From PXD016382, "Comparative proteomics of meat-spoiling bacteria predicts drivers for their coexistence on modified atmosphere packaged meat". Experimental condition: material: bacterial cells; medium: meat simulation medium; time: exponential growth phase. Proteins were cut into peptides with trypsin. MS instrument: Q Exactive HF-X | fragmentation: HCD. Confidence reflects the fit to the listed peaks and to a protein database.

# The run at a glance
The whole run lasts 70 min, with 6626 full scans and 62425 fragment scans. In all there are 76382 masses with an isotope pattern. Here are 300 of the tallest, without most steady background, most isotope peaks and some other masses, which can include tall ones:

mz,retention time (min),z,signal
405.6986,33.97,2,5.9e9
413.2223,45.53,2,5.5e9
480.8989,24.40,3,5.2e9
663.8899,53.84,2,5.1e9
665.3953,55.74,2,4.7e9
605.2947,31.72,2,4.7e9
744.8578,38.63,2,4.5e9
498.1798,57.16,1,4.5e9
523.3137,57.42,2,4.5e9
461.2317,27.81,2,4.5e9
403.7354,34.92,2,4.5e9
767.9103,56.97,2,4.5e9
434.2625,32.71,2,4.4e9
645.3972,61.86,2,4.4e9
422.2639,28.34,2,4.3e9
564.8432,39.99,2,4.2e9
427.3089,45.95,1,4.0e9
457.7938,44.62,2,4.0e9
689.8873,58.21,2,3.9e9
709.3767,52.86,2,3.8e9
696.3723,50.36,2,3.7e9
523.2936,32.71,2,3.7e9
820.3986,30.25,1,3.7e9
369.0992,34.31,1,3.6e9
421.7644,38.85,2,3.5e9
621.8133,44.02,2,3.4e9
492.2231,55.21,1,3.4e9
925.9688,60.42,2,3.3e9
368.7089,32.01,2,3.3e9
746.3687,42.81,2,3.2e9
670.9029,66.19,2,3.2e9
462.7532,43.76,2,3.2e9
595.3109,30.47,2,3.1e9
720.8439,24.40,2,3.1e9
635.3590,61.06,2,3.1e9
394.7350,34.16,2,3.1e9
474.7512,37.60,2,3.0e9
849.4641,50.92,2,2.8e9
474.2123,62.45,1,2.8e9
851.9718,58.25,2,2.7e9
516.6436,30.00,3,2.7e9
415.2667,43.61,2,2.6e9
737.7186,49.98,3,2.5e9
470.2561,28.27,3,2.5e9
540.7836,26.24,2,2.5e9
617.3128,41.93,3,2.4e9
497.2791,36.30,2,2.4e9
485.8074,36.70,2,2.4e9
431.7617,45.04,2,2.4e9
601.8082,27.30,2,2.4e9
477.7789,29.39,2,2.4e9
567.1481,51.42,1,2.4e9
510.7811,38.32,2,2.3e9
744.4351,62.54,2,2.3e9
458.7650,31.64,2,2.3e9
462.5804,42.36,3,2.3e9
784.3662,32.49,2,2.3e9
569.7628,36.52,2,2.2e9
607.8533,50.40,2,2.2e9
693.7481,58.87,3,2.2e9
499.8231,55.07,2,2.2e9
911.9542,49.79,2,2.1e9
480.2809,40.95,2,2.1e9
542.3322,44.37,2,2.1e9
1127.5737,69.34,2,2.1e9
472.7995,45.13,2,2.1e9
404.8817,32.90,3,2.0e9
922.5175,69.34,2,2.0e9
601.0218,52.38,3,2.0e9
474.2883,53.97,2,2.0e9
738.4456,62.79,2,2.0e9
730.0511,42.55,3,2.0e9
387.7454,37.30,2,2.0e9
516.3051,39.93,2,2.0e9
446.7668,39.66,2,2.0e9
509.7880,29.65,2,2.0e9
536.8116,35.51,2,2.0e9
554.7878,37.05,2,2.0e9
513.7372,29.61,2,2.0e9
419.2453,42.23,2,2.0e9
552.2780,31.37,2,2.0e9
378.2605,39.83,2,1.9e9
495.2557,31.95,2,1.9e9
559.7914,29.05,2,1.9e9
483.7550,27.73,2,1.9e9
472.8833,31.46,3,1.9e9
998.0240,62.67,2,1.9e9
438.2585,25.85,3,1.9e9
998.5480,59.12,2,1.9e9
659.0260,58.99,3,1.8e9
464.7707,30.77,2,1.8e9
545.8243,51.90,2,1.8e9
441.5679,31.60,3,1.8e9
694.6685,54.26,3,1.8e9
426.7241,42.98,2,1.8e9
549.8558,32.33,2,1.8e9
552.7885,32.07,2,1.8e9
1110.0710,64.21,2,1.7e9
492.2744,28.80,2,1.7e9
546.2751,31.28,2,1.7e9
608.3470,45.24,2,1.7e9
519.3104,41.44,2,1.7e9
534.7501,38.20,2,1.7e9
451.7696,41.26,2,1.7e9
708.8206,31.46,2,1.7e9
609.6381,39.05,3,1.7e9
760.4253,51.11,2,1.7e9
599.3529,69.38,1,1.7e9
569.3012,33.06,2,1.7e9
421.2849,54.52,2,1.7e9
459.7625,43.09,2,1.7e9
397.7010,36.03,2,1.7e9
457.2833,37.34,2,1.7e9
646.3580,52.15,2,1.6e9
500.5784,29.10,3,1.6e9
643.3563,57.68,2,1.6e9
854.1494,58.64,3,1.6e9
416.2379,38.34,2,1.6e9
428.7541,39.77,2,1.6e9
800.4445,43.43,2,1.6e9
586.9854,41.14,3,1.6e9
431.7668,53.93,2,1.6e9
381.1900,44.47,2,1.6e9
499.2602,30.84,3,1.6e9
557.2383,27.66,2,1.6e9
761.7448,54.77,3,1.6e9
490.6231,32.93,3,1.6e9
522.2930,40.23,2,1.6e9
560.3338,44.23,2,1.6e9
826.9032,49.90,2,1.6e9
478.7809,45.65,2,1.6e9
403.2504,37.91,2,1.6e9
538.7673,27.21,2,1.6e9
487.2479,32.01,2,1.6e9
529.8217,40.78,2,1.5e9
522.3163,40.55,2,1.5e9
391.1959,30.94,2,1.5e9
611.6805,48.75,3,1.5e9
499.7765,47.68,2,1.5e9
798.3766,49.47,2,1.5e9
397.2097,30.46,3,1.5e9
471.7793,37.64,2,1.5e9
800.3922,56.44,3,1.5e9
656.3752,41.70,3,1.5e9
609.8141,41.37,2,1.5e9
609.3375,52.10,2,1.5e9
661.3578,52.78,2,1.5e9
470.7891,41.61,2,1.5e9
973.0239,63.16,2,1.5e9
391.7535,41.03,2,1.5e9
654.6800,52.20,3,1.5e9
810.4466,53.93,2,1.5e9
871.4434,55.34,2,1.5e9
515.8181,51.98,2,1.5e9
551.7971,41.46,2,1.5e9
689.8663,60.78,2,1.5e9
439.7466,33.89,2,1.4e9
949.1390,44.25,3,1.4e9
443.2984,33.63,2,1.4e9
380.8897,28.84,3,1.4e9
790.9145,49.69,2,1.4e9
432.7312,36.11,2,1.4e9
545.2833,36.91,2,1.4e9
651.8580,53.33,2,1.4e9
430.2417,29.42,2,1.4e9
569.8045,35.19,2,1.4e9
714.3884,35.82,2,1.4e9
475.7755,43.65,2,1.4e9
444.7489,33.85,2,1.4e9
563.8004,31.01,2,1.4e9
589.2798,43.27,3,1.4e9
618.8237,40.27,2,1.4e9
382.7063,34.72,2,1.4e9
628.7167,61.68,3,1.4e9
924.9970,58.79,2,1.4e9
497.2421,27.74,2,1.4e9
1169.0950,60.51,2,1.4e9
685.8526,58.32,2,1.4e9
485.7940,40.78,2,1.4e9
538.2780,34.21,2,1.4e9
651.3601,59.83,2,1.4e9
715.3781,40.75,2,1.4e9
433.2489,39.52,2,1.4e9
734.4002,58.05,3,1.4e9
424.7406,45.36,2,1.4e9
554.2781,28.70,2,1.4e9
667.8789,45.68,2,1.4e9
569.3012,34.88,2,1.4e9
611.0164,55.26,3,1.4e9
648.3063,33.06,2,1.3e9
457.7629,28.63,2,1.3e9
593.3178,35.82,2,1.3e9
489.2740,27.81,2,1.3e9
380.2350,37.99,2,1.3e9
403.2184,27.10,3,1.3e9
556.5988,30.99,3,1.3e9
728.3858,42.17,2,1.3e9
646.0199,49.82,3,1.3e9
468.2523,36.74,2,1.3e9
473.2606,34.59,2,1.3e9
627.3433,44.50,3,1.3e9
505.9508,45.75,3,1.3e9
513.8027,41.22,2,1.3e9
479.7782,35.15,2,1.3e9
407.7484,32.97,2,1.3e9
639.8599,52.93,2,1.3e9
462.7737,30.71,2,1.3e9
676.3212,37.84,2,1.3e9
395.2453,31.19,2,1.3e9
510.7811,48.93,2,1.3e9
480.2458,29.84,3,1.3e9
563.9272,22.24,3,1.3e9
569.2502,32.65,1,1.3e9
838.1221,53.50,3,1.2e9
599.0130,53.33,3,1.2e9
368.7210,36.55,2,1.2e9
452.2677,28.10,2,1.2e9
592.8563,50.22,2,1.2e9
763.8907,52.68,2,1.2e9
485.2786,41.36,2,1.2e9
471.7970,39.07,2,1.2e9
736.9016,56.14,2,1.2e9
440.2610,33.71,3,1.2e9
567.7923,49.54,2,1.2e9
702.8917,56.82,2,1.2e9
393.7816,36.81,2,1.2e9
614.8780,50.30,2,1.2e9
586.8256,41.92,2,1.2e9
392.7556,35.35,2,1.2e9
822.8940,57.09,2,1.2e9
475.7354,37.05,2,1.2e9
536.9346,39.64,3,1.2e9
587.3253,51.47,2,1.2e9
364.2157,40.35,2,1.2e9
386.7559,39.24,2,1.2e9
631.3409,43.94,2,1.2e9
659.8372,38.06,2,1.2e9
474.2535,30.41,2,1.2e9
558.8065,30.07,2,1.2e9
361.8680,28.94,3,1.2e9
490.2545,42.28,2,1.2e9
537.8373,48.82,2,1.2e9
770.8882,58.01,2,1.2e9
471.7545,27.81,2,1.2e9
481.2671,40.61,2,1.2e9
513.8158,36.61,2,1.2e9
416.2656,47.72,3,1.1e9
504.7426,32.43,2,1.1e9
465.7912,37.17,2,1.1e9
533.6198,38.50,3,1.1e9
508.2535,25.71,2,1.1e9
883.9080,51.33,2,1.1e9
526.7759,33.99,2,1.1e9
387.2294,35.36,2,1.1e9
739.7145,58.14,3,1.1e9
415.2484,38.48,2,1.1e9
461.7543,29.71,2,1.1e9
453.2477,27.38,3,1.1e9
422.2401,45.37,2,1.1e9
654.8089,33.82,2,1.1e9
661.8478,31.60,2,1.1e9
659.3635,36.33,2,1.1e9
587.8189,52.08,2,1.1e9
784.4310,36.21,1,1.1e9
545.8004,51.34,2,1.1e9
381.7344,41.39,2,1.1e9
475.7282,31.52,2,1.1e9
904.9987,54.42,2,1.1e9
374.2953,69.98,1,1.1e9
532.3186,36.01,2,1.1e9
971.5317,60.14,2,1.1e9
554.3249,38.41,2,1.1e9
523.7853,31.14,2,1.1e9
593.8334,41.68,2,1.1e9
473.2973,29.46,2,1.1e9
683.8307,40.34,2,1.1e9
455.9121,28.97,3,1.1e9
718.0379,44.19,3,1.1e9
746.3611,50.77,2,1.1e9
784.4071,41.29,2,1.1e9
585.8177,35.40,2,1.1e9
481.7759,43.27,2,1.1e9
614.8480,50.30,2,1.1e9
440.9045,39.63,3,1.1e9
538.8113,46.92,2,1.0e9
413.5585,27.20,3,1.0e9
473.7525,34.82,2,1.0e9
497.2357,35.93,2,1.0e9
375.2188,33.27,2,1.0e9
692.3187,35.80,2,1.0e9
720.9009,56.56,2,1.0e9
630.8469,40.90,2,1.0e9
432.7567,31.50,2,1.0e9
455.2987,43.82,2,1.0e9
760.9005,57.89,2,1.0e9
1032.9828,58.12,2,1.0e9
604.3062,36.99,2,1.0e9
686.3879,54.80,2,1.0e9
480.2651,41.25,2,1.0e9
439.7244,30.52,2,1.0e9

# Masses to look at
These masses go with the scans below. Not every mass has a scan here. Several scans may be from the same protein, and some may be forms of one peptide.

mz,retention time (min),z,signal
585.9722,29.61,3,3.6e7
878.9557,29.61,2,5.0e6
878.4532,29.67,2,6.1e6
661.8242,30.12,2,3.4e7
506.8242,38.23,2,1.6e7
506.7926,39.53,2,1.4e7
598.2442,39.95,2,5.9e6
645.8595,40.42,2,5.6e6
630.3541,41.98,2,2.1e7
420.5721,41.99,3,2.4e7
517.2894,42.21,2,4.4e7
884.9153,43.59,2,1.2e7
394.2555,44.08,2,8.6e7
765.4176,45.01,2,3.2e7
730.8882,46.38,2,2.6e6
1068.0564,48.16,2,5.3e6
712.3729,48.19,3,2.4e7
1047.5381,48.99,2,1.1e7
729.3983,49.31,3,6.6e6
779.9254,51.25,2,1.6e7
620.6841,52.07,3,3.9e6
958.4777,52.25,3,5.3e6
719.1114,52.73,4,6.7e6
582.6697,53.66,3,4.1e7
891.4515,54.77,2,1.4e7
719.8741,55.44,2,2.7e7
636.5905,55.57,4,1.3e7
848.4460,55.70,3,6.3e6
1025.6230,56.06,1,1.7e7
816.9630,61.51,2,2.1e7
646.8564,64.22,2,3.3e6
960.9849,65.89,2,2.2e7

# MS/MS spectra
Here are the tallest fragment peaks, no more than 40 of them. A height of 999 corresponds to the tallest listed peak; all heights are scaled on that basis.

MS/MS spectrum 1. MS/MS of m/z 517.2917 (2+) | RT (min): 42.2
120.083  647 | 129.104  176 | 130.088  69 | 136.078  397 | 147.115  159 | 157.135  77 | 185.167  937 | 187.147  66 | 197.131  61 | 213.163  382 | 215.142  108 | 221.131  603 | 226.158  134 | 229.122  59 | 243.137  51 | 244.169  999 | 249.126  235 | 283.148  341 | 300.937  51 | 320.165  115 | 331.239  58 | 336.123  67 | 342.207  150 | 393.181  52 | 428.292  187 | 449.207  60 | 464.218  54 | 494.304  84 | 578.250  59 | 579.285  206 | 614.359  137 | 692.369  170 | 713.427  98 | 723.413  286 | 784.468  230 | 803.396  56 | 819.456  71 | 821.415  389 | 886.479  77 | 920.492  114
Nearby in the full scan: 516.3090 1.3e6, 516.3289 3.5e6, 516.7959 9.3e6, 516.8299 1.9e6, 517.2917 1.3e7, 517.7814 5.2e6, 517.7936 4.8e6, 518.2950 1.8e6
Candidates, best first: {"LVELGYDPK": 0.99}
Interpreted peaks: 147.115 [y1]; 244.169 [y2]; 579.285 [y5]; 692.369 [y6]; 821.415 [y7]; 920.492 [y8]; 213.163 [b2]; 342.207 [b3]; 129.104 [y1-H2O]; 130.088 [y1-NH3]; 226.158 [y2-H2O]; 803.396 [y7-H2O]; 494.304 [b5-H2O]; 185.167 [a2]; 215.142 [int EL-CO]; 229.122 [int VE]; 243.137 [int EL]; 336.123 [int GYD]; 449.207 [int LGYD]; 136.078 [immonium Y]
Another precursor seems to contribute: TFAVGEPIAK/2 at m/z 516.80, with 249.126 [b2]; 320.165 [b3]; 331.239 [y3]; 428.292 [y4]; 614.359 [y6]; 713.427 [y7]; 784.468 [y8]; 886.479 [b9]

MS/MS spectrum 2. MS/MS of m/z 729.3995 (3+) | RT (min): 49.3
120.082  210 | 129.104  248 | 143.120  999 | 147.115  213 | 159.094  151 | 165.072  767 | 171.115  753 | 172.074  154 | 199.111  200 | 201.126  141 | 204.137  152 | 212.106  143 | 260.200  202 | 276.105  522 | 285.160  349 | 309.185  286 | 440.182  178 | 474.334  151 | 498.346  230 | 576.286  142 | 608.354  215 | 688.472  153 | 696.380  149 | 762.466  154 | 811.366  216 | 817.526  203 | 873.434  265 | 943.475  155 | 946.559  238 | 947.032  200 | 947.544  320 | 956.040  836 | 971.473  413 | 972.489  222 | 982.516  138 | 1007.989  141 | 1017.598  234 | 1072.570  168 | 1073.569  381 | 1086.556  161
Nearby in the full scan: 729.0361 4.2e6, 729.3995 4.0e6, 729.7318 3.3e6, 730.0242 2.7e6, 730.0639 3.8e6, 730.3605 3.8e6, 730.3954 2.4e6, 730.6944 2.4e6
Candidates, best first: {"M[Oxidation]QPVRVDEPTAEETITILK": 0.90}
Interpreted peaks: 147.115 [y1]; 260.200 [y2]; 474.334 [y4]; 688.472 [y6]; 946.559 [y8]; 1017.598 [y9]; 608.354 [y11++]; 956.040 [y17++]; 276.105 [b2]; 971.473 [b8]; 129.104 [y1-H2O]; 947.032 [y17-H2O++]; 212.106 [b2-CH4SO]; 576.286 [b10-H2O++]; 943.475 [a8]; 696.380 [int PVRVDE]

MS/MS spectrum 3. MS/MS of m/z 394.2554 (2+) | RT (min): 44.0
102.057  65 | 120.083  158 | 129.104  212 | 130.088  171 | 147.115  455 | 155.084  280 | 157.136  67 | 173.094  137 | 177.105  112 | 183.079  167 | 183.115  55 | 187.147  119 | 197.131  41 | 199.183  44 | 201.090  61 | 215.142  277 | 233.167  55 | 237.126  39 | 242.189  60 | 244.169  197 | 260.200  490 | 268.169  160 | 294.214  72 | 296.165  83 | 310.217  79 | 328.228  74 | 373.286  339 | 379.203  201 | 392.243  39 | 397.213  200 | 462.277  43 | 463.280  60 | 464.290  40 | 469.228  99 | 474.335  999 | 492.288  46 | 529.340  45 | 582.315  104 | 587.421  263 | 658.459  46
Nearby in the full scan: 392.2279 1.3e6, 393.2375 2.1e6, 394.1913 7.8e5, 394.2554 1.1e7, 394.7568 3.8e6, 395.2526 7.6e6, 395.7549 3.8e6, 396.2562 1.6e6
Candidates, best first: {"EAITILK": 0.50, "EAITLLK": 0.20, "EALTLIK": 0.20}
Interpreted peaks (best match): 147.115 [y1]; 260.200 [y2]; 373.286 [y3]; 474.335 [y4]; 587.421 [y5]; 294.214 [y5++]; 658.459 [y6]; 201.090 [b2]; 129.104 [y1-H2O]; 130.088 [y1-NH3]; 242.189 [y2-H2O]; 183.079 [b2-H2O]; 296.165 [b3-H2O]; 397.213 [b4-H2O]; 102.057 [a1]; 173.094 [a2]; 187.147 [int IT-CO]; 197.131 [int IT-H2O]; 215.142 [int IT]; 310.217 [int ITI-H2O]; 328.228 [int ITI]

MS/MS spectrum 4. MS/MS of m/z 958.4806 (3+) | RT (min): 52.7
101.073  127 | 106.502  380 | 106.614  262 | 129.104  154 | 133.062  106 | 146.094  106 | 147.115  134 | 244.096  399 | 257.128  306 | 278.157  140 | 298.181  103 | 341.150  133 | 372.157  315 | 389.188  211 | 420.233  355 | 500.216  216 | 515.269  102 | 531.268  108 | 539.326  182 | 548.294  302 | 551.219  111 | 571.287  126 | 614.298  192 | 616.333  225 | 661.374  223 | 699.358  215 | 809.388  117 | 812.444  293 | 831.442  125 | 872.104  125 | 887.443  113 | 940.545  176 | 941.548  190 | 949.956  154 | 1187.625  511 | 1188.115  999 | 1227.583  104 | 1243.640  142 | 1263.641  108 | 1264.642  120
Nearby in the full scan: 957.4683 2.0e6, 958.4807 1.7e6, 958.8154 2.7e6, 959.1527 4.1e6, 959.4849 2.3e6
Candidates, best first: {"DQQQPDTEKPIVTEKDMEQIIEMK": 0.90}
Interpreted peaks: 147.115 [y1]; 278.157 [y2]; 1264.642 [y10]; 244.096 [b2]; 372.157 [b3]; 500.216 [b4]; 129.104 [y1-H2O]; 389.188 [y3-H2O]; 341.150 [int QPD]; 101.073 [immonium Q]

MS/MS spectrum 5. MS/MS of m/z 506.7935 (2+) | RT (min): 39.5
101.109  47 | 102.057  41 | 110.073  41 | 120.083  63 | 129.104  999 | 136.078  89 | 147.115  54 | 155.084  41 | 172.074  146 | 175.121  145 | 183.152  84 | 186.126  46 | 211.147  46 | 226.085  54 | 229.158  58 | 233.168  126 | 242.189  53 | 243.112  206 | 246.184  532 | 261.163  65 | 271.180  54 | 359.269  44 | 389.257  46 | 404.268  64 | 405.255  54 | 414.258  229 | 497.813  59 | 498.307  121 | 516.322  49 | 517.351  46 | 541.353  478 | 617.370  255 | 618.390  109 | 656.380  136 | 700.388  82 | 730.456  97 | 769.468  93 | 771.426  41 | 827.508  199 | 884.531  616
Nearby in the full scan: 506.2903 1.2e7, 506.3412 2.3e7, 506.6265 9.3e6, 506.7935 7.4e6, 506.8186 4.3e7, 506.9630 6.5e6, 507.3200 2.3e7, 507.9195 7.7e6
Candidates, best first: {"NGAIDPVIGR as its M+1 isotope": 0.99}
Interpreted peaks: 175.121 [y1]; 541.353 [y5]; 271.180 [y5++]; 656.380 [y6]; 769.468 [y7]; 172.074 [b2]; 243.112 [b3]; 226.085 [b3-NH3]

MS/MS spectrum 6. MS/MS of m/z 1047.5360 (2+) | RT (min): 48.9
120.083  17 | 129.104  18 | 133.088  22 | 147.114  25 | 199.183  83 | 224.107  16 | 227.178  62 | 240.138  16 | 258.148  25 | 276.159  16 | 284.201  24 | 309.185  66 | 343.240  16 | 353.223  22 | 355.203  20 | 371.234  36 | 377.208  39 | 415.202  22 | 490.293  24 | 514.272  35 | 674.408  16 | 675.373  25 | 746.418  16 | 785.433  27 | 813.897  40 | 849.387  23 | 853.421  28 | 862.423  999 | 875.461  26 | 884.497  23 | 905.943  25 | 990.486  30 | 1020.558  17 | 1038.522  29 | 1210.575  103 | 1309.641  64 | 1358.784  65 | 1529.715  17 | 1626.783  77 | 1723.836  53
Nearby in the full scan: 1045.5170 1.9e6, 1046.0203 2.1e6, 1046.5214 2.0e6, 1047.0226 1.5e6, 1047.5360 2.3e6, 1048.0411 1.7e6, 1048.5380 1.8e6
Candidates, best first: {"LIGSPPGYVGYDEAGQLTEK": 0.99}
Interpreted peaks: 147.114 [y1]; 276.159 [y2]; 377.208 [y3]; 490.293 [y4]; 675.373 [y6]; 746.418 [y7]; 875.461 [y8]; 990.486 [y9]; 1210.575 [y11]; 1309.641 [y12]; 1626.783 [y15]; 813.897 [y15++]; 1723.836 [y16]; 862.423 [y16++]; 905.943 [y17++]; 227.178 [b2]; 284.201 [b3]; 371.234 [b4]; 785.433 [b8]; 884.497 [b9]; 129.104 [y1-H2O]; 258.148 [y2-H2O]; 853.421 [y16-H2O++]; 353.223 [b4-H2O]; 199.183 [a2]; 343.240 [a4]; 1038.522 [p-H2O++]; 355.203 [int IGSP]; 415.202 [int PPGY]; 514.272 [int PPGYV]

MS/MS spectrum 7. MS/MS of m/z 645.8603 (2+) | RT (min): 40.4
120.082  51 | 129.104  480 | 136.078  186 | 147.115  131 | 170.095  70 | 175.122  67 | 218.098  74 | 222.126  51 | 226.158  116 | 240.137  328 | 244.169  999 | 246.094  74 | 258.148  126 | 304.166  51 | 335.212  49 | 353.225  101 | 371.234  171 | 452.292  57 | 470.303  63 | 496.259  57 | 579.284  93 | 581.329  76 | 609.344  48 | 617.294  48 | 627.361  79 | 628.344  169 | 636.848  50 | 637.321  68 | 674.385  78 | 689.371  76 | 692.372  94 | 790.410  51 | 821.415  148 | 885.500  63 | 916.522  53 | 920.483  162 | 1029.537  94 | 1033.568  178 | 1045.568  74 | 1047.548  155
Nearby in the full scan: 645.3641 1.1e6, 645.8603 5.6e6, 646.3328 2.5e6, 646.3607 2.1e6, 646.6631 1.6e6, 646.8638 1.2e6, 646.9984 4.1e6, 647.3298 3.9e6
Relative to scan 1, this peptide measures about 257.14 Da heavier. Shared peaks include scan 1's y1, y2, y5, y6, y7 and y8. Moved by the same mass: scan 1's b2 to 470.303 (b4 here).
Candidates, best first: {"EKLVELGYDPK": 0.99}
Interpreted peaks: 147.115 [y1]; 244.169 [y2]; 579.284 [y5]; 692.372 [y6]; 821.415 [y7]; 920.483 [y8]; 1033.568 [y9]; 258.148 [b2]; 371.234 [b3]; 470.303 [b4]; 1047.548 [b9]; 129.104 [y1-H2O]; 226.158 [y2-H2O]; 240.137 [b2-H2O]; 353.225 [b3-H2O]; 452.292 [b4-H2O]; 1029.537 [b9-H2O]; 636.848 [p-H2O++]; 136.078 [immonium Y]

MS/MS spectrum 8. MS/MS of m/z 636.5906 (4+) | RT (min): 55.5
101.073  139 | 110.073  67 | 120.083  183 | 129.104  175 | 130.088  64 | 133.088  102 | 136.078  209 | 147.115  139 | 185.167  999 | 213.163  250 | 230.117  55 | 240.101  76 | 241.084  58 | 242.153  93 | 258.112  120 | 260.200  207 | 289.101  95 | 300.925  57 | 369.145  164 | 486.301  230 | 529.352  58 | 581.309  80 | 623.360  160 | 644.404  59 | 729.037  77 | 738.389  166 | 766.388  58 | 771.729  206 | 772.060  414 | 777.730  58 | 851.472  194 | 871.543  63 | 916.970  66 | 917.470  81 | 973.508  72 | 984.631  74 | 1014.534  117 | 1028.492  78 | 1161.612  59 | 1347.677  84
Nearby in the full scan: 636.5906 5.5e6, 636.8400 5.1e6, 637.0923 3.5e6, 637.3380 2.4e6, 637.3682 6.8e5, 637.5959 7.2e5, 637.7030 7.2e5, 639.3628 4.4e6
Candidates, best first: {"VIQEQIEDKIADFYLDHPEIK": 0.99}
Interpreted peaks: 147.115 [y1]; 260.200 [y2]; 486.301 [y4]; 623.360 [y5]; 738.389 [y6]; 851.472 [y7]; 1014.534 [y8]; 1161.612 [y9]; 581.309 [y9++]; 1347.677 [y11]; 916.970 [y15++]; 973.508 [y16++]; 777.730 [y19+++]; 213.163 [b2]; 129.104 [y1-H2O]; 130.088 [y1-NH3]; 185.167 [a2]; 230.117 [int QE-CO]; 240.101 [int QE-H2O]; 242.153 [int IQ]; 258.112 [int QE]; 101.073 [immonium Q]; 110.073 [immonium H]; 120.083 [immonium F]; 136.078 [immonium Y]; 917.470 [y15++ M+1]

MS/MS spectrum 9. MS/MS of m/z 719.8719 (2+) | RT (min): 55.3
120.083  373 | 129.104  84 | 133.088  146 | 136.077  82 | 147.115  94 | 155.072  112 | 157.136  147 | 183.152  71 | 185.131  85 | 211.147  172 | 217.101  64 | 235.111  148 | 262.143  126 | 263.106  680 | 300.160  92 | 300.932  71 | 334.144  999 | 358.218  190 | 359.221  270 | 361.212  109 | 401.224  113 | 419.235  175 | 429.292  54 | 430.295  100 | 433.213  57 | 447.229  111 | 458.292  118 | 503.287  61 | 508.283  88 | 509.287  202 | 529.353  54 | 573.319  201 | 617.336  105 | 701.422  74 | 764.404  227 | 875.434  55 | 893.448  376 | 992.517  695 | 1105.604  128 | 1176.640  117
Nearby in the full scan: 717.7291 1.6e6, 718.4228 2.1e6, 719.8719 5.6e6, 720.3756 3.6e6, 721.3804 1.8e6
Candidates, best first: {"FDAIVEFNQLDK": 0.99}
Interpreted peaks: 147.115 [y1]; 262.143 [y2]; 503.287 [y4]; 617.336 [y5]; 764.404 [y6]; 893.448 [y7]; 992.517 [y8]; 1105.604 [y9]; 1176.640 [y10]; 263.106 [b2]; 334.144 [b3]; 447.229 [b4]; 129.104 [y1-H2O]; 875.434 [y7-H2O]; 235.111 [a2]; 419.235 [a4]; 157.136 [int AI-CO]; 185.131 [int AI]; 300.160 [int DAI]; 120.083 [immonium F]

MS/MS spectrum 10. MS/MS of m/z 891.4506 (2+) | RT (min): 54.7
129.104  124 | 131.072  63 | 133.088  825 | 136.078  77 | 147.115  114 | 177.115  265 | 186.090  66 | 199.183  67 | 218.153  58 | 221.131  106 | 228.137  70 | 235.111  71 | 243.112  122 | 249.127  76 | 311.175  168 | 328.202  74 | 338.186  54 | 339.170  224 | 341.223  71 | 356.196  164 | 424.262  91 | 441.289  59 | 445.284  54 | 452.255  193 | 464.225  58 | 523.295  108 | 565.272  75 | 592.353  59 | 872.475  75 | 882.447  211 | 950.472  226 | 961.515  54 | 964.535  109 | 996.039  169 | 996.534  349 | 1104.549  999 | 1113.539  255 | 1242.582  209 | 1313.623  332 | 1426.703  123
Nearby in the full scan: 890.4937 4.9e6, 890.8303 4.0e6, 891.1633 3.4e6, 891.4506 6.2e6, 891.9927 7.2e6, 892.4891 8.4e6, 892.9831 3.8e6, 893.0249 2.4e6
Candidates, best first: {"QGGLLAEYGTNLTDMAK": 0.99}
Interpreted peaks: 147.115 [y1]; 218.153 [y2]; 464.225 [y4]; 565.272 [y5]; 950.472 [y9]; 1113.539 [y10]; 1242.582 [y11]; 1313.623 [y12]; 1426.703 [y13]; 186.090 [b2]; 243.112 [b3]; 356.196 [b4]; 1104.549 [b11]; 129.104 [y1-H2O]; 338.186 [b4-H2O]; 339.170 [b4-NH3]; 452.255 [b5-NH3]; 523.295 [b6-NH3]; 328.202 [a4]; 882.447 [p-H2O++]; 228.137 [int NL]; 341.223 [int GGLL]; 136.078 [immonium Y]

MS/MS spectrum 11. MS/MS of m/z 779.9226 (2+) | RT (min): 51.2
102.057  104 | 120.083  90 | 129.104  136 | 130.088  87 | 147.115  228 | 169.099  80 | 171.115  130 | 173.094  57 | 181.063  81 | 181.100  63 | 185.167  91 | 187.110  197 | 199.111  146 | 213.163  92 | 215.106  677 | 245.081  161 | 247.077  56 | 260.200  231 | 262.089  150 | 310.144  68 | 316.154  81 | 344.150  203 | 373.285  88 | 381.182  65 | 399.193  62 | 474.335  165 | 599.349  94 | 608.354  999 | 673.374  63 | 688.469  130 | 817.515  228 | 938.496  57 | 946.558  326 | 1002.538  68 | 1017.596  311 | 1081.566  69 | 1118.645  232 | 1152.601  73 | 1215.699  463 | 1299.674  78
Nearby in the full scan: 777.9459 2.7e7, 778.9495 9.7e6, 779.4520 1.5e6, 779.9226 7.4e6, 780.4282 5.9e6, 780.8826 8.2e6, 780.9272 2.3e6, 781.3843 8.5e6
Compared with scan 2, this peptide measures about 627.35 Da lighter. The peaks in common include scan 2's y1, y2, y4, y6, y8, y9 and y11++.
Candidates, best first: {"VDEPTAEETITILK": 0.99}
Interpreted peaks: 147.115 [y1]; 260.200 [y2]; 373.285 [y3]; 474.335 [y4]; 688.469 [y6]; 817.515 [y7]; 946.558 [y8]; 1017.596 [y9]; 1118.645 [y10]; 1215.699 [y11]; 608.354 [y11++]; 215.106 [b2]; 344.150 [b3]; 129.104 [y1-H2O]; 130.088 [y1-NH3]; 599.349 [y11-H2O++]; 187.110 [a2]; 316.154 [a3]; 171.115 [int PT-CO]; 173.094 [int TA]; 181.100 [int PT-H2O]; 199.111 [int PT]; 245.081 [int DE]; 399.193 [int EPTA]; 102.057 [immonium E]

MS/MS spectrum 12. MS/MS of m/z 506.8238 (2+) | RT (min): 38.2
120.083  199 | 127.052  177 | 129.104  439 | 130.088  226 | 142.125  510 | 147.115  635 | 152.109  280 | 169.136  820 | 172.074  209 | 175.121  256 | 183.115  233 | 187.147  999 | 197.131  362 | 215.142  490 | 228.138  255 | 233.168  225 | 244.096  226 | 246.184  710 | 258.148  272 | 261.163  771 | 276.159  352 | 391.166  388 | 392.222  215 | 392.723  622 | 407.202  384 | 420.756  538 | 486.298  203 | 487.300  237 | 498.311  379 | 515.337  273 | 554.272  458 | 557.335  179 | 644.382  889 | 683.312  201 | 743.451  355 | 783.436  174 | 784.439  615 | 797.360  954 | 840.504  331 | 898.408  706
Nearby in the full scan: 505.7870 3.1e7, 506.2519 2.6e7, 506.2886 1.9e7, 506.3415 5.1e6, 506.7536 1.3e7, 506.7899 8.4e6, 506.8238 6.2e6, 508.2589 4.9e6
Candidates, best first: {"RVIEILNR": 0.90}
Interpreted peaks: 175.121 [y1]; 515.337 [y4]; 644.382 [y5]; 498.311 [b4]

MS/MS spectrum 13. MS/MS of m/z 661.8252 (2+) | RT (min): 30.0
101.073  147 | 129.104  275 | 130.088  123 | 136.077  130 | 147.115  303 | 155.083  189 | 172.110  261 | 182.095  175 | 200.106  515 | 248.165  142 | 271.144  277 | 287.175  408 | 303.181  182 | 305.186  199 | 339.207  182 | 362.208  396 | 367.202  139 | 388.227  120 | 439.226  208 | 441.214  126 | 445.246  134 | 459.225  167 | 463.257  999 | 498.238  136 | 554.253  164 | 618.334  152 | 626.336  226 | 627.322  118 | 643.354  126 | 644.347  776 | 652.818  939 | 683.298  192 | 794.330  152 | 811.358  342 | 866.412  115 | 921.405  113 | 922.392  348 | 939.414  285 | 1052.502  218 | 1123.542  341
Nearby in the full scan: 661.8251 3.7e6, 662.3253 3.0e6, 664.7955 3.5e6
Candidates, best first: {"QAALQQEDYEK": 0.99}
Interpreted peaks: 147.115 [y1]; 439.226 [y3]; 554.253 [y4]; 683.298 [y5]; 811.358 [y6]; 939.414 [y7]; 1052.502 [y8]; 1123.542 [y9]; 200.106 [b2]; 271.144 [b3]; 129.104 [y1-H2O]; 130.088 [y1-NH3]; 794.330 [y6-NH3]; 921.405 [y7-H2O]; 922.392 [y7-NH3]; 182.095 [b2-H2O]; 367.202 [b4-NH3]; 866.412 [b8-H2O]; 101.073 [a1]; 172.110 [a2]; 652.818 [p-H2O++]; 136.077 [immonium Y]

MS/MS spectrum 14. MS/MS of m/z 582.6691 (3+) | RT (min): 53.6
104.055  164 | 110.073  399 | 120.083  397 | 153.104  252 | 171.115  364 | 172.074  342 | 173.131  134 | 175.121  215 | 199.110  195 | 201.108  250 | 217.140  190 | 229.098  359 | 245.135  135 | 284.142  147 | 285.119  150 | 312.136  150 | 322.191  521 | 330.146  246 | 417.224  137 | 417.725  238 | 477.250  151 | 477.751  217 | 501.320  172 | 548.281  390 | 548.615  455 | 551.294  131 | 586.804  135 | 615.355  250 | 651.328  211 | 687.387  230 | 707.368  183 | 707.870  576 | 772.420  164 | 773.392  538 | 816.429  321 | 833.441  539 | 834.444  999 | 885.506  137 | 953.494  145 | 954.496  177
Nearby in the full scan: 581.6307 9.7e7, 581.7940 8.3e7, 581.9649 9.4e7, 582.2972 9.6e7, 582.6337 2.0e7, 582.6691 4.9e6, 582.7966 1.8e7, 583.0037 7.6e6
Candidates, best first: {"NRPIGSFLFVGPTGVGK": 0.60, "something unlisted": 0.40}
Interpreted peaks: 615.355 [y7]; 772.420 [b7]; 885.506 [b8]; 120.083 [immonium F]

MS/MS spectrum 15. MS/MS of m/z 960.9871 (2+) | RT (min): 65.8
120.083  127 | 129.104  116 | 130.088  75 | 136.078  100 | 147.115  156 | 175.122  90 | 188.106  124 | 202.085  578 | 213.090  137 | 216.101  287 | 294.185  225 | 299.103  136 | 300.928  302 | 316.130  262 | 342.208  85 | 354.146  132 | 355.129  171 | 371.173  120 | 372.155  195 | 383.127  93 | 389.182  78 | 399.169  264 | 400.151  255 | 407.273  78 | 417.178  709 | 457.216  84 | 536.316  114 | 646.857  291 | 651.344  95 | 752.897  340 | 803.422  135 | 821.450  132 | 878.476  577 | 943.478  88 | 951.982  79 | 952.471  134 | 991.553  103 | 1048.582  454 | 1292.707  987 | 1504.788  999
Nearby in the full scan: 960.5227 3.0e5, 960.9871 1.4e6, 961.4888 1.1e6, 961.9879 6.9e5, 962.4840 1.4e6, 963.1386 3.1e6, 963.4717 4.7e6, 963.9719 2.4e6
Candidates, best first: {"SNNTPDPFGLGGLDELFK": 0.99}
Interpreted peaks: 147.115 [y1]; 294.185 [y2]; 407.273 [y3]; 536.316 [y4]; 651.344 [y5]; 821.450 [y7]; 878.476 [y8]; 991.553 [y9]; 1048.582 [y10]; 1292.707 [y12]; 646.857 [y12++]; 1504.788 [y14]; 752.897 [y14++]; 803.422 [y15++]; 202.085 [b2]; 316.130 [b3]; 417.178 [b4]; 129.104 [y1-H2O]; 130.088 [y1-NH3]; 299.103 [b3-NH3]; 399.169 [b4-H2O]; 400.151 [b4-NH3]; 389.182 [a4]; 951.982 [p-H2O++]; 952.471 [p-NH3++]; 188.106 [int NT-CO]; 213.090 [int PD]; 216.101 [int NT]; 457.216 [int PDPF]; 120.083 [immonium F]

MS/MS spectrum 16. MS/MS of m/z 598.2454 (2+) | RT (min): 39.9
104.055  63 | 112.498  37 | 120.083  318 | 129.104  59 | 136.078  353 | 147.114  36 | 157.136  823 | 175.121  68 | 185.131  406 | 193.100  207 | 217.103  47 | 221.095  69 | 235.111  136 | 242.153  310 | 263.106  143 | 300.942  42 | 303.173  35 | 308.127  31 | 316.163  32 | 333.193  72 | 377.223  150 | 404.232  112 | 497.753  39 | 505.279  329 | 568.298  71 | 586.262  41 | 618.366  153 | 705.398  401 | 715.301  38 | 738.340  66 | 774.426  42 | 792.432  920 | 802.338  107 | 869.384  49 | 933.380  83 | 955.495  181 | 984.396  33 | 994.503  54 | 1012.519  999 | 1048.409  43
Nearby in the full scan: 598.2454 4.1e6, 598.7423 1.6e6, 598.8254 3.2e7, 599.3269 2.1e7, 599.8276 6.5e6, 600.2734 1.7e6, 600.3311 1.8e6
Candidates, best first: {"FDMSEYM[Oxidation]EK": 0.99}
Interpreted peaks: 147.114 [y1]; 586.262 [y4]; 715.301 [y5]; 802.338 [y6]; 933.380 [y7]; 1048.409 [y8]; 263.106 [b2]; 129.104 [y1-H2O]; 738.340 [y6-CH4SO]; 869.384 [y7-CH4SO]; 235.111 [a2]; 104.055 [immonium M]; 120.083 [immonium F]; 136.078 [immonium Y]
Another precursor seems to contribute: ALGYSSITAGTR/2 at m/z 598.83, with 175.121 [y1]; 185.131 [b2]; 242.153 [b3]; 333.193 [y3]; 404.232 [y4]; 505.279 [y5]; 618.366 [y6]; 705.398 [y7]; 792.432 [y8]; 955.495 [y9]; 1012.519 [y10]

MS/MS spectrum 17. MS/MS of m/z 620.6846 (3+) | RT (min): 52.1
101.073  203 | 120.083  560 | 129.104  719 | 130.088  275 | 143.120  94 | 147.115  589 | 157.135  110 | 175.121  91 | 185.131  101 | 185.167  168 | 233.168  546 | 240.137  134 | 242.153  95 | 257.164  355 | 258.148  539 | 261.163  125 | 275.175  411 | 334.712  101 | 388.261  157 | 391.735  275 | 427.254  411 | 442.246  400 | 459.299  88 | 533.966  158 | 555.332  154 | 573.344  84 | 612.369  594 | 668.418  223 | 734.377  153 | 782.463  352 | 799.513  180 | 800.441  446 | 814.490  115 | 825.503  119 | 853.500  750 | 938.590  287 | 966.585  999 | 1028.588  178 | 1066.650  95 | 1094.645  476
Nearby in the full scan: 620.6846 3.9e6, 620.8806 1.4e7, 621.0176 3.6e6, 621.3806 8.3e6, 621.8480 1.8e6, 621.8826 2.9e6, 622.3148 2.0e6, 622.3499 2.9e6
Candidates, best first: {"FLPDKAIDLLDEAGSKK": 0.60, "something unlisted": 0.40}
Interpreted peaks: 147.115 [y1]; 734.377 [y7]; 800.441 [y15++]; 261.163 [b2]; 130.088 [y1-NH3]; 233.168 [a2]; 120.083 [immonium F]

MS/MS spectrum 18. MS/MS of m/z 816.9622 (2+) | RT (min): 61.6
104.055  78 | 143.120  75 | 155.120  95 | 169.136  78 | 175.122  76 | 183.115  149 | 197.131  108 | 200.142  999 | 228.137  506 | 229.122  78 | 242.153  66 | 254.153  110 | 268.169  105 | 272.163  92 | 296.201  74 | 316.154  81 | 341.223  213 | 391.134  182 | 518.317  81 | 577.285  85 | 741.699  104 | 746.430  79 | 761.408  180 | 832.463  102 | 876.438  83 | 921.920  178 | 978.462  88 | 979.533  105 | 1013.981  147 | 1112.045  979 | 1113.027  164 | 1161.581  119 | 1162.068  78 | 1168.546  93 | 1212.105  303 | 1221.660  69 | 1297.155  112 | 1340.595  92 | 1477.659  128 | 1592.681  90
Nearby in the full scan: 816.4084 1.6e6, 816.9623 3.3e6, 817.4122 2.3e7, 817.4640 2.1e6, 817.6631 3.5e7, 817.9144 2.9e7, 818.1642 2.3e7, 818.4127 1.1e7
Candidates, best first: {"QLAVELFGTADSIIR": 0.90}
Interpreted peaks: 175.122 [y1]; 832.463 [y8]; 979.533 [y9]; 1221.660 [y11]; 242.153 [b2]
Another precursor seems to contribute: NLIDSMGITVPVALHLDHGDYEDALEC[Carbamidomethyl]IR/4 at m/z 817.41, with 228.137 [b2]; 341.223 [b3]; 577.285 [y4]; 761.408 [y6]; 876.438 [y7]; 1168.546 [y9]; 1340.595 [y11]; 1477.659 [y12]; 1592.681 [y13]

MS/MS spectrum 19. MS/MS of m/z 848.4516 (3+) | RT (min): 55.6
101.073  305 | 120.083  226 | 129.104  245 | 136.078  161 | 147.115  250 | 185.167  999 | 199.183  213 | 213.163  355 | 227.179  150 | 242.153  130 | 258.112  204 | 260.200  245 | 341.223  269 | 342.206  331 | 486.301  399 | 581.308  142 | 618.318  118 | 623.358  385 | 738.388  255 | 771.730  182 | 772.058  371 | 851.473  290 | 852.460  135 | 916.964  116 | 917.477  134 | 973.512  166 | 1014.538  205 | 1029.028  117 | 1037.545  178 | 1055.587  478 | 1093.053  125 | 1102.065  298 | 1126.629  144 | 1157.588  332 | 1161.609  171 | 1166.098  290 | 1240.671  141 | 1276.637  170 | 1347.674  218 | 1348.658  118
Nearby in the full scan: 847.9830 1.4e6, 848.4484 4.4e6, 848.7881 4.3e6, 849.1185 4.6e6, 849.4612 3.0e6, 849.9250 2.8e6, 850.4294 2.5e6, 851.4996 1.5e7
Same neutral mass as scan 8, at another charge and at about the same time. Recurring here: that scan's y6, y7, y8, y9, y9++, y11, y15++ and y16++.
Candidates, best first: {"VIQEQIEDKIADFYLDHPEIK": 0.99}
Interpreted peaks: 147.115 [y1]; 260.200 [y2]; 486.301 [y4]; 623.358 [y5]; 738.388 [y6]; 851.473 [y7]; 1014.538 [y8]; 1161.609 [y9]; 581.308 [y9++]; 1276.637 [y10]; 1347.674 [y11]; 916.964 [y15++]; 973.512 [y16++]; 1037.545 [y17++]; 1102.065 [y18++]; 1166.098 [y19++]; 213.163 [b2]; 341.223 [b3]; 129.104 [y1-H2O]; 1029.028 [y17-NH3++]; 1093.053 [y18-H2O++]; 1157.588 [y19-NH3++]; 185.167 [a2]; 242.153 [int IQ]; 258.112 [int QE]; 101.073 [immonium Q]; 120.083 [immonium F]; 136.078 [immonium Y]

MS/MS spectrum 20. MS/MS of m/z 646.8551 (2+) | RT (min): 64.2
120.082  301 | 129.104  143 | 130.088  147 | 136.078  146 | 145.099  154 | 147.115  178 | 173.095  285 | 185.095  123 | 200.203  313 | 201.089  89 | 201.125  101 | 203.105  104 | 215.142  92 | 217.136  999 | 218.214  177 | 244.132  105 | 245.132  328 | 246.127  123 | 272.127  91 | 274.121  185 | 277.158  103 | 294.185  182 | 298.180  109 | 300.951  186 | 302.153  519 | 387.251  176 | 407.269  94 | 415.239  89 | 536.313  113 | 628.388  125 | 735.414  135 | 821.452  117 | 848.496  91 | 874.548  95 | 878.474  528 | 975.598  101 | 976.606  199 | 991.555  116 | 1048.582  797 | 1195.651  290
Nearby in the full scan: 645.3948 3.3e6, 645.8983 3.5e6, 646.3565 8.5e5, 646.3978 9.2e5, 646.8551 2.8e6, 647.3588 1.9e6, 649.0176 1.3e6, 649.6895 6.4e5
Compared with scan 15, the neutral mass is about 628.26 Da lighter. The peaks in common include that scan's y1, y2, y3, y4, y7, y8, y9 and y10.
Candidates, best first: {"PFGLGGLDELFK": 0.99}
Interpreted peaks: 147.115 [y1]; 294.185 [y2]; 407.269 [y3]; 536.313 [y4]; 821.452 [y7]; 878.474 [y8]; 991.555 [y9]; 1048.582 [y10]; 1195.651 [y11]; 245.132 [b2]; 302.153 [b3]; 415.239 [b4]; 129.104 [y1-H2O]; 130.088 [y1-NH3]; 277.158 [y2-NH3]; 217.136 [a2]; 120.082 [immonium F]

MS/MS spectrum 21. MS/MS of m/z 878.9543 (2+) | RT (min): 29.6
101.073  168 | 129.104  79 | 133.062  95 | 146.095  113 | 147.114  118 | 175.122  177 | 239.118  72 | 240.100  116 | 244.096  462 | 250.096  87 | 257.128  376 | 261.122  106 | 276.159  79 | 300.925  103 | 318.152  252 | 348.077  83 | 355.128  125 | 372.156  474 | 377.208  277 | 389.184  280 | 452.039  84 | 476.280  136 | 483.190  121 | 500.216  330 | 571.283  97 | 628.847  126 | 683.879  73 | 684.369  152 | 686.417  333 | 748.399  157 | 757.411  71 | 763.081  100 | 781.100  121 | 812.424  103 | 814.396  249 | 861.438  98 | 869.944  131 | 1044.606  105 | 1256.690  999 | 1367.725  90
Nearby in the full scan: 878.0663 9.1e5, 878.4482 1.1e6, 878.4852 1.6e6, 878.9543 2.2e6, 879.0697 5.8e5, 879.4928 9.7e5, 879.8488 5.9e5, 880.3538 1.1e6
Candidates, best first: {"DQQQPDTEKPIVTEK as its M+1 isotope": 0.99}
Interpreted peaks: 147.114 [y1]; 276.159 [y2]; 377.208 [y3]; 476.280 [y4]; 686.417 [y6]; 1044.606 [y9]; 1256.690 [y11]; 628.847 [y11++]; 244.096 [b2]; 372.156 [b3]; 500.216 [b4]; 129.104 [y1-H2O]; 1367.725 [y12-NH3]; 683.879 [y12-H2O++]; 684.369 [y12-NH3++]; 748.399 [y13-NH3++]; 812.424 [y14-NH3++]; 355.128 [b3-NH3]; 483.190 [b4-NH3]; 869.944 [p-NH3++]; 257.128 [int QQ]; 571.283 [int PDTEK]; 101.073 [immonium Q]

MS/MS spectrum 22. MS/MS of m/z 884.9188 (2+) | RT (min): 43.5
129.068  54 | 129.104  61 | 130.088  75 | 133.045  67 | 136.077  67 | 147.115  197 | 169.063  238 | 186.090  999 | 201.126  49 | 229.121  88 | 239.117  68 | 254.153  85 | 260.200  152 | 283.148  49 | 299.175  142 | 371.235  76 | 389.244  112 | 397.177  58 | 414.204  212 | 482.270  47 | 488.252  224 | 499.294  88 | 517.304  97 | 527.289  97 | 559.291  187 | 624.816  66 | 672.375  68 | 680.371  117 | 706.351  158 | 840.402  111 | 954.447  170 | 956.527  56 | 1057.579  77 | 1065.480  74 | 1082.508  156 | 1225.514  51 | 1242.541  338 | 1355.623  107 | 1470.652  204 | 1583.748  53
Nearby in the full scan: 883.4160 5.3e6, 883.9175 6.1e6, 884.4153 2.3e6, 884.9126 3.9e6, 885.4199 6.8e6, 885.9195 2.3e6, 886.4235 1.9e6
Candidates, best first: {"GQIDLC[Carbamidomethyl]QNC[Carbamidomethyl]YQELK": 0.99}
Interpreted peaks: 147.115 [y1]; 260.200 [y2]; 389.244 [y3]; 517.304 [y4]; 680.371 [y5]; 840.402 [y6]; 954.447 [y7]; 1082.508 [y8]; 1242.541 [y9]; 1355.623 [y10]; 1470.652 [y11]; 1583.748 [y12]; 186.090 [b2]; 299.175 [b3]; 414.204 [b4]; 527.289 [b5]; 129.104 [y1-H2O]; 130.088 [y1-NH3]; 371.235 [y3-H2O]; 499.294 [y4-H2O]; 1065.480 [y8-NH3]; 1225.514 [y9-NH3]; 169.063 [b2-NH3]; 397.177 [b4-NH3]; 201.126 [int ID-CO]; 229.121 [int ID]; 133.045 [immonium C(cam)]; 136.077 [immonium Y]

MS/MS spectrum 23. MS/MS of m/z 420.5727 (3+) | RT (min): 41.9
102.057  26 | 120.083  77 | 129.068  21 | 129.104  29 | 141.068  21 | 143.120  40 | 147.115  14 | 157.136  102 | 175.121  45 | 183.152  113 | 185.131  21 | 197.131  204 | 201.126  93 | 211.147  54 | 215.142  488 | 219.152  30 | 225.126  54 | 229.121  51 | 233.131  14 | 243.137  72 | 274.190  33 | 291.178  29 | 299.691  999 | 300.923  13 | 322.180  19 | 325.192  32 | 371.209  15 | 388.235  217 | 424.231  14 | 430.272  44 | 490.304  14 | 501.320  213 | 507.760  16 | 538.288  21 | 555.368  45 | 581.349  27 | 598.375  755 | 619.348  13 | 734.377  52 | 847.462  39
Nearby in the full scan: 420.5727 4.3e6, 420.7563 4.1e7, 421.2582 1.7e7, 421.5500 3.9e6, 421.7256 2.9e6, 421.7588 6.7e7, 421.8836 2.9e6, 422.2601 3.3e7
Candidates, best first: {"AIDLLDEAGSKK": 0.90}
Interpreted peaks: 147.115 [y1]; 490.304 [y5]; 619.348 [y6]; 734.377 [y7]; 847.462 [y8]; 424.231 [y8++]; 538.288 [y10++]; 185.131 [b2]; 129.104 [y1-H2O]; 157.136 [a2]; 102.057 [immonium E]

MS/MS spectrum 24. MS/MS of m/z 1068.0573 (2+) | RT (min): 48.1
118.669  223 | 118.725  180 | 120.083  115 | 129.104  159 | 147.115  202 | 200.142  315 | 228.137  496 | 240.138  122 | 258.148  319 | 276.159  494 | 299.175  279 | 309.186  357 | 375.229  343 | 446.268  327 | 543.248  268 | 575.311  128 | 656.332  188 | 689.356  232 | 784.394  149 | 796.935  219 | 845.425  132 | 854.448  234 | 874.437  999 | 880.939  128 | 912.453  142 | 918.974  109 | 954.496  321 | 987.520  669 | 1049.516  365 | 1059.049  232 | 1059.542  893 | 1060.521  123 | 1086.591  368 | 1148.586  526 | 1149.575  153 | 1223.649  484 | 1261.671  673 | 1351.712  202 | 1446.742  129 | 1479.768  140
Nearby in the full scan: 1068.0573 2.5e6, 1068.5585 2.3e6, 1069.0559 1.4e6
Candidates, best first: {"NLAEDLQQHVIGQNEAVEK": 0.99}
Interpreted peaks: 147.115 [y1]; 276.159 [y2]; 375.229 [y3]; 446.268 [y4]; 575.311 [y5]; 689.356 [y6]; 874.437 [y8]; 987.520 [y9]; 1086.591 [y10]; 1223.649 [y11]; 1351.712 [y12]; 1479.768 [y13]; 796.935 [y14++]; 854.448 [y15++]; 918.974 [y16++]; 954.496 [y17++]; 228.137 [b2]; 299.175 [b3]; 543.248 [b5]; 656.332 [b6]; 784.394 [b7]; 912.453 [b8]; 1049.516 [b9]; 1148.586 [b10]; 1261.671 [b11]; 1446.742 [b13]; 845.425 [b15++]; 880.939 [b16++]; 129.104 [y1-H2O]; 258.148 [y2-H2O]; 200.142 [a2]; 1059.049 [p-H2O++]; 1059.542 [p-NH3++]

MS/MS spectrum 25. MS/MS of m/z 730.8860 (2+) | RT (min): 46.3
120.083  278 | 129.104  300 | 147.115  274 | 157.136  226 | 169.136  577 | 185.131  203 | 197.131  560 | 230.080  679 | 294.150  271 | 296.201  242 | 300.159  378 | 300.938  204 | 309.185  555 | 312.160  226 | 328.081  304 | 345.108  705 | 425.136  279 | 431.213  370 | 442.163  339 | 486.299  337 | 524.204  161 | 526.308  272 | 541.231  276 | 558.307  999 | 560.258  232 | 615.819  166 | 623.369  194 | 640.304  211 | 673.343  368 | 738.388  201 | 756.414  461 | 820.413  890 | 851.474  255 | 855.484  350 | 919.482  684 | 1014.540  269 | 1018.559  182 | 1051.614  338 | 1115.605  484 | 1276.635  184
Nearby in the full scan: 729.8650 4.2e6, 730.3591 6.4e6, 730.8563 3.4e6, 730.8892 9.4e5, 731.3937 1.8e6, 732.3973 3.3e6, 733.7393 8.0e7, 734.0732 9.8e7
Compared with scan 19, this peptide measures about 1082.58 Da lighter. The peaks in common include scan 19's y1, y4, y6, y7, y8 and y10.
Candidates, best first: {"IADFYLDHPEIK": 0.99}
Interpreted peaks: 147.115 [y1]; 486.299 [y4]; 738.388 [y6]; 851.474 [y7]; 1014.540 [y8]; 1276.635 [y10]; 185.131 [b2]; 300.159 [b3]; 129.104 [y1-H2O]; 157.136 [a2]; 120.083 [immonium F]
Another precursor seems to contribute: DNDPVVFLEHM[Oxidation]K/2 at m/z 730.36, with 230.080 [b2]; 294.150 [y2]; 345.108 [b3]; 431.213 [y3]; 442.163 [b4]; 541.231 [b5]; 560.258 [y4]; 640.304 [b6]; 673.343 [y5]; 820.413 [y6]; 919.482 [y7]; 1018.559 [y8]; 1115.605 [y9]

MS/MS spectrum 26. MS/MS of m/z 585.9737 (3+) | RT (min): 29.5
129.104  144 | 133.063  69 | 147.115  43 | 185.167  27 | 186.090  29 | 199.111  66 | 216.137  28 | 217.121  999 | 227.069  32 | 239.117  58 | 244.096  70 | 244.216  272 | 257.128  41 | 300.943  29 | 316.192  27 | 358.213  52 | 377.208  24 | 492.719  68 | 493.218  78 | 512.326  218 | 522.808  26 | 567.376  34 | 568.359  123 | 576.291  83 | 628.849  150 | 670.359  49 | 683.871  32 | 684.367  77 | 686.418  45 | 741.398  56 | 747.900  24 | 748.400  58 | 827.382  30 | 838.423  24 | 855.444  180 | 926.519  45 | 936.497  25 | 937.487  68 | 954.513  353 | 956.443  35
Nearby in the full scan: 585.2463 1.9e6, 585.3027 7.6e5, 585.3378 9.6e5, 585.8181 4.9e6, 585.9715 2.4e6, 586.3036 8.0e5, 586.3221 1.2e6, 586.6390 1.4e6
Candidates, best first: {"DQQQPDTEKPIVTEK": 0.90}
Interpreted peaks: 147.115 [y1]; 377.208 [y3]; 686.418 [y6]; 522.808 [y9++]; 628.849 [y11++]; 244.096 [b2]; 129.104 [y1-H2O]; 683.871 [y12-H2O++]; 684.367 [y12-NH3++]; 747.900 [y13-H2O++]; 748.400 [y13-NH3++]; 227.069 [b2-NH3]

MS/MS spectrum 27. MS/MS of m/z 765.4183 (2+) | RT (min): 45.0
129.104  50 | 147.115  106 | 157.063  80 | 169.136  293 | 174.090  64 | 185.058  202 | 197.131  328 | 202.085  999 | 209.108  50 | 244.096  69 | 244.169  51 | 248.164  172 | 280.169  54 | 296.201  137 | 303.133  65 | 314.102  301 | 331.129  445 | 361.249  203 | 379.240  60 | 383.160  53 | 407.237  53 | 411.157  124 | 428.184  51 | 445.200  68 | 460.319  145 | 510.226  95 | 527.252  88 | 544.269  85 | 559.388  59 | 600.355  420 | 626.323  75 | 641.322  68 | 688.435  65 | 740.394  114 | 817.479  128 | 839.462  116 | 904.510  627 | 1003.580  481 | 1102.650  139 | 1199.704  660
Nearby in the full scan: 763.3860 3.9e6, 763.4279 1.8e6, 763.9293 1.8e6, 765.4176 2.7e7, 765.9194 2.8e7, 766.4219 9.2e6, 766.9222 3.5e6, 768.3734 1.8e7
Candidates, best first: {"SNEPVVSEEVVLTK": 0.99}
Interpreted peaks: 147.115 [y1]; 248.164 [y2]; 361.249 [y3]; 460.319 [y4]; 559.388 [y5]; 688.435 [y6]; 817.479 [y7]; 904.510 [y8]; 1003.580 [y9]; 1102.650 [y10]; 1199.704 [y11]; 600.355 [y11++]; 202.085 [b2]; 331.129 [b3]; 428.184 [b4]; 527.252 [b5]; 626.323 [b6]; 129.104 [y1-H2O]; 185.058 [b2-NH3]; 314.102 [b3-NH3]; 411.157 [b4-NH3]; 510.226 [b5-NH3]; 174.090 [a2]; 303.133 [a3]; 169.136 [int PV-CO]; 197.131 [int PV]; 244.096 [int NE]; 296.201 [int PVV]; 445.200 [int VSEE]; 641.322 [int PVVSEE]

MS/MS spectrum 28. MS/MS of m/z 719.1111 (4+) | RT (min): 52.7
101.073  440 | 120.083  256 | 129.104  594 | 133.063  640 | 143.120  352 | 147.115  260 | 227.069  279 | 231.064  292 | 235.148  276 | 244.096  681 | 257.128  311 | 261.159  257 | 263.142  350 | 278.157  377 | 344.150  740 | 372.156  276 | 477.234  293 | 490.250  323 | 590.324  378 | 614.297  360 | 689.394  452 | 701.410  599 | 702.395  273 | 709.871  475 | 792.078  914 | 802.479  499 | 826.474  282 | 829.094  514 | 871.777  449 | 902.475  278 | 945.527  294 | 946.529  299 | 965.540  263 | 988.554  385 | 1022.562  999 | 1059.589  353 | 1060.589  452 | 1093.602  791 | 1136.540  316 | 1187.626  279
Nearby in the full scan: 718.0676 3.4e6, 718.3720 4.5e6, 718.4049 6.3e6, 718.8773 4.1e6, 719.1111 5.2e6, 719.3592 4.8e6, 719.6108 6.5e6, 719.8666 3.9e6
The same neutral mass as scan 4, in a different charge state and at about the same time. The peaks in common include scan 4's b2, b3, y1 and y2.
Candidates, best first: {"DQQQPDTEKPIVTEKDMEQIIEMK": 0.90}
Interpreted peaks: 147.115 [y1]; 278.157 [y2]; 1136.540 [y9]; 902.475 [y15++]; 792.078 [y20+++]; 244.096 [b2]; 372.156 [b3]; 129.104 [y1-H2O]; 227.069 [b2-NH3]; 101.073 [immonium Q]

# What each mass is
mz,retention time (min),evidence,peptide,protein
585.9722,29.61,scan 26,DQQQPDTEKPIVTEK,ATP-dependent Clp protease ATP-binding subunit (A0AAW9K242)
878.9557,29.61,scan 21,DQQQPDTEKPIVTEK as its M+1 isotope,ATP-dependent Clp protease ATP-binding subunit (A0AAW9K242)
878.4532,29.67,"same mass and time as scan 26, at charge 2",DQQQPDTEKPIVTEK,ATP-dependent Clp protease ATP-binding subunit (A0AAW9K242)
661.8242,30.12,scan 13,QAALQQEDYEK,ATP-dependent Clp protease ATP-binding subunit (A0AAW9K242)
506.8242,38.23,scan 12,RVIEILNR,ATP-dependent Clp protease ATP-binding subunit (A0AAW9K242)
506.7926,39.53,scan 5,NGAIDPVIGR as its M+1 isotope,ATP-dependent Clp protease ATP-binding subunit (A0AAW9K242)
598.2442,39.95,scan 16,FDMSEYM[Oxidation]EK,ATP-dependent Clp protease ATP-binding subunit (A0AAW9K242)
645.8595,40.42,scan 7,EKLVELGYDPK,ATP-dependent Clp protease ATP-binding subunit (A0AAW9K242)
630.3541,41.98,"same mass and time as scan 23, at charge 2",AIDLLDEAGSKK,ATP-dependent Clp protease ATP-binding subunit (A0AAW9K242)
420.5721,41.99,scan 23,AIDLLDEAGSKK,ATP-dependent Clp protease ATP-binding subunit (A0AAW9K242)
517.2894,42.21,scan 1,LVELGYDPK,ATP-dependent Clp protease ATP-binding subunit (A0AAW9K242)
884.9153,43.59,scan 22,GQIDLC[Carbamidomethyl]QNC[Carbamidomethyl]YQELK,ATP-dependent Clp protease ATP-binding subunit (A0AAW9K242)
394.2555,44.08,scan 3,EAITILK (I or L uncertain),a variant or close relative of ATP-dependent Clp protease ATP-binding subunit (A0AAW9K242)
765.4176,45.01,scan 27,SNEPVVSEEVVLTK,ATP-dependent Clp protease ATP-binding subunit (A0AAW9K242)
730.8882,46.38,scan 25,IADFYLDHPEIK,ATP-dependent Clp protease ATP-binding subunit (A0AAW9K242)
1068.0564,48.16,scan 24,NLAEDLQQHVIGQNEAVEK,ATP-dependent Clp protease ATP-binding subunit (A0AAW9K242)
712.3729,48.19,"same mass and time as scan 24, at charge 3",NLAEDLQQHVIGQNEAVEK,ATP-dependent Clp protease ATP-binding subunit (A0AAW9K242)
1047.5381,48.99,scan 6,LIGSPPGYVGYDEAGQLTEK,ATP-dependent Clp protease ATP-binding subunit (A0AAW9K242)
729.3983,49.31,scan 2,M[Oxidation]QPVRVDEPTAEETITILK,ATP-dependent Clp protease ATP-binding subunit (A0AAW9K242)
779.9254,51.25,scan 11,VDEPTAEETITILK,ATP-dependent Clp protease ATP-binding subunit (A0AAW9K242)
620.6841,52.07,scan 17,FLPDKAIDLLDEAGSKK (uncertain),"ATP-dependent Clp protease ATP-binding subunit (A0AAW9K242), if the peptide is right"
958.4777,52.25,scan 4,DQQQPDTEKPIVTEKDMEQIIEMK,ATP-dependent Clp protease ATP-binding subunit (A0AAW9K242)
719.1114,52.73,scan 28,DQQQPDTEKPIVTEKDMEQIIEMK,ATP-dependent Clp protease ATP-binding subunit (A0AAW9K242)
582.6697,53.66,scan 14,NRPIGSFLFVGPTGVGK (uncertain),"ATP-dependent Clp protease ATP-binding subunit (A0AAW9K242), if the peptide is right"
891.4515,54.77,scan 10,QGGLLAEYGTNLTDMAK,ATP-dependent Clp protease ATP-binding subunit (A0AAW9K242)
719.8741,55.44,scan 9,FDAIVEFNQLDK,ATP-dependent Clp protease ATP-binding subunit (A0AAW9K242)
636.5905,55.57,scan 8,VIQEQIEDKIADFYLDHPEIK,ATP-dependent Clp protease ATP-binding subunit (A0AAW9K242)
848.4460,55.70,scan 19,VIQEQIEDKIADFYLDHPEIK,ATP-dependent Clp protease ATP-binding subunit (A0AAW9K242)
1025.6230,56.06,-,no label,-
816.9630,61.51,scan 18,QLAVELFGTADSIIR,ATP-dependent Clp protease ATP-binding subunit (A0AAW9K242)
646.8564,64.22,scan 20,PFGLGGLDELFK,ATP-dependent Clp protease ATP-binding subunit (A0AAW9K242)
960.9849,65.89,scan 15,SNNTPDPFGLGGLDELFK,ATP-dependent Clp protease ATP-binding subunit (A0AAW9K242)

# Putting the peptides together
- Scans 1, 2, 3, 4, 5, 6, 7, 8, 9, 10, 11, 12, 13, 15, 16, 18, 19, 20, 21, 22, 23, 24, 25, 26, 27 and 28: 23 peptides of ATP-dependent Clp protease ATP-binding subunit (RAK27_07460, A0AAW9K242) or of its close relatives. Scans 14 and 17 may belong here too.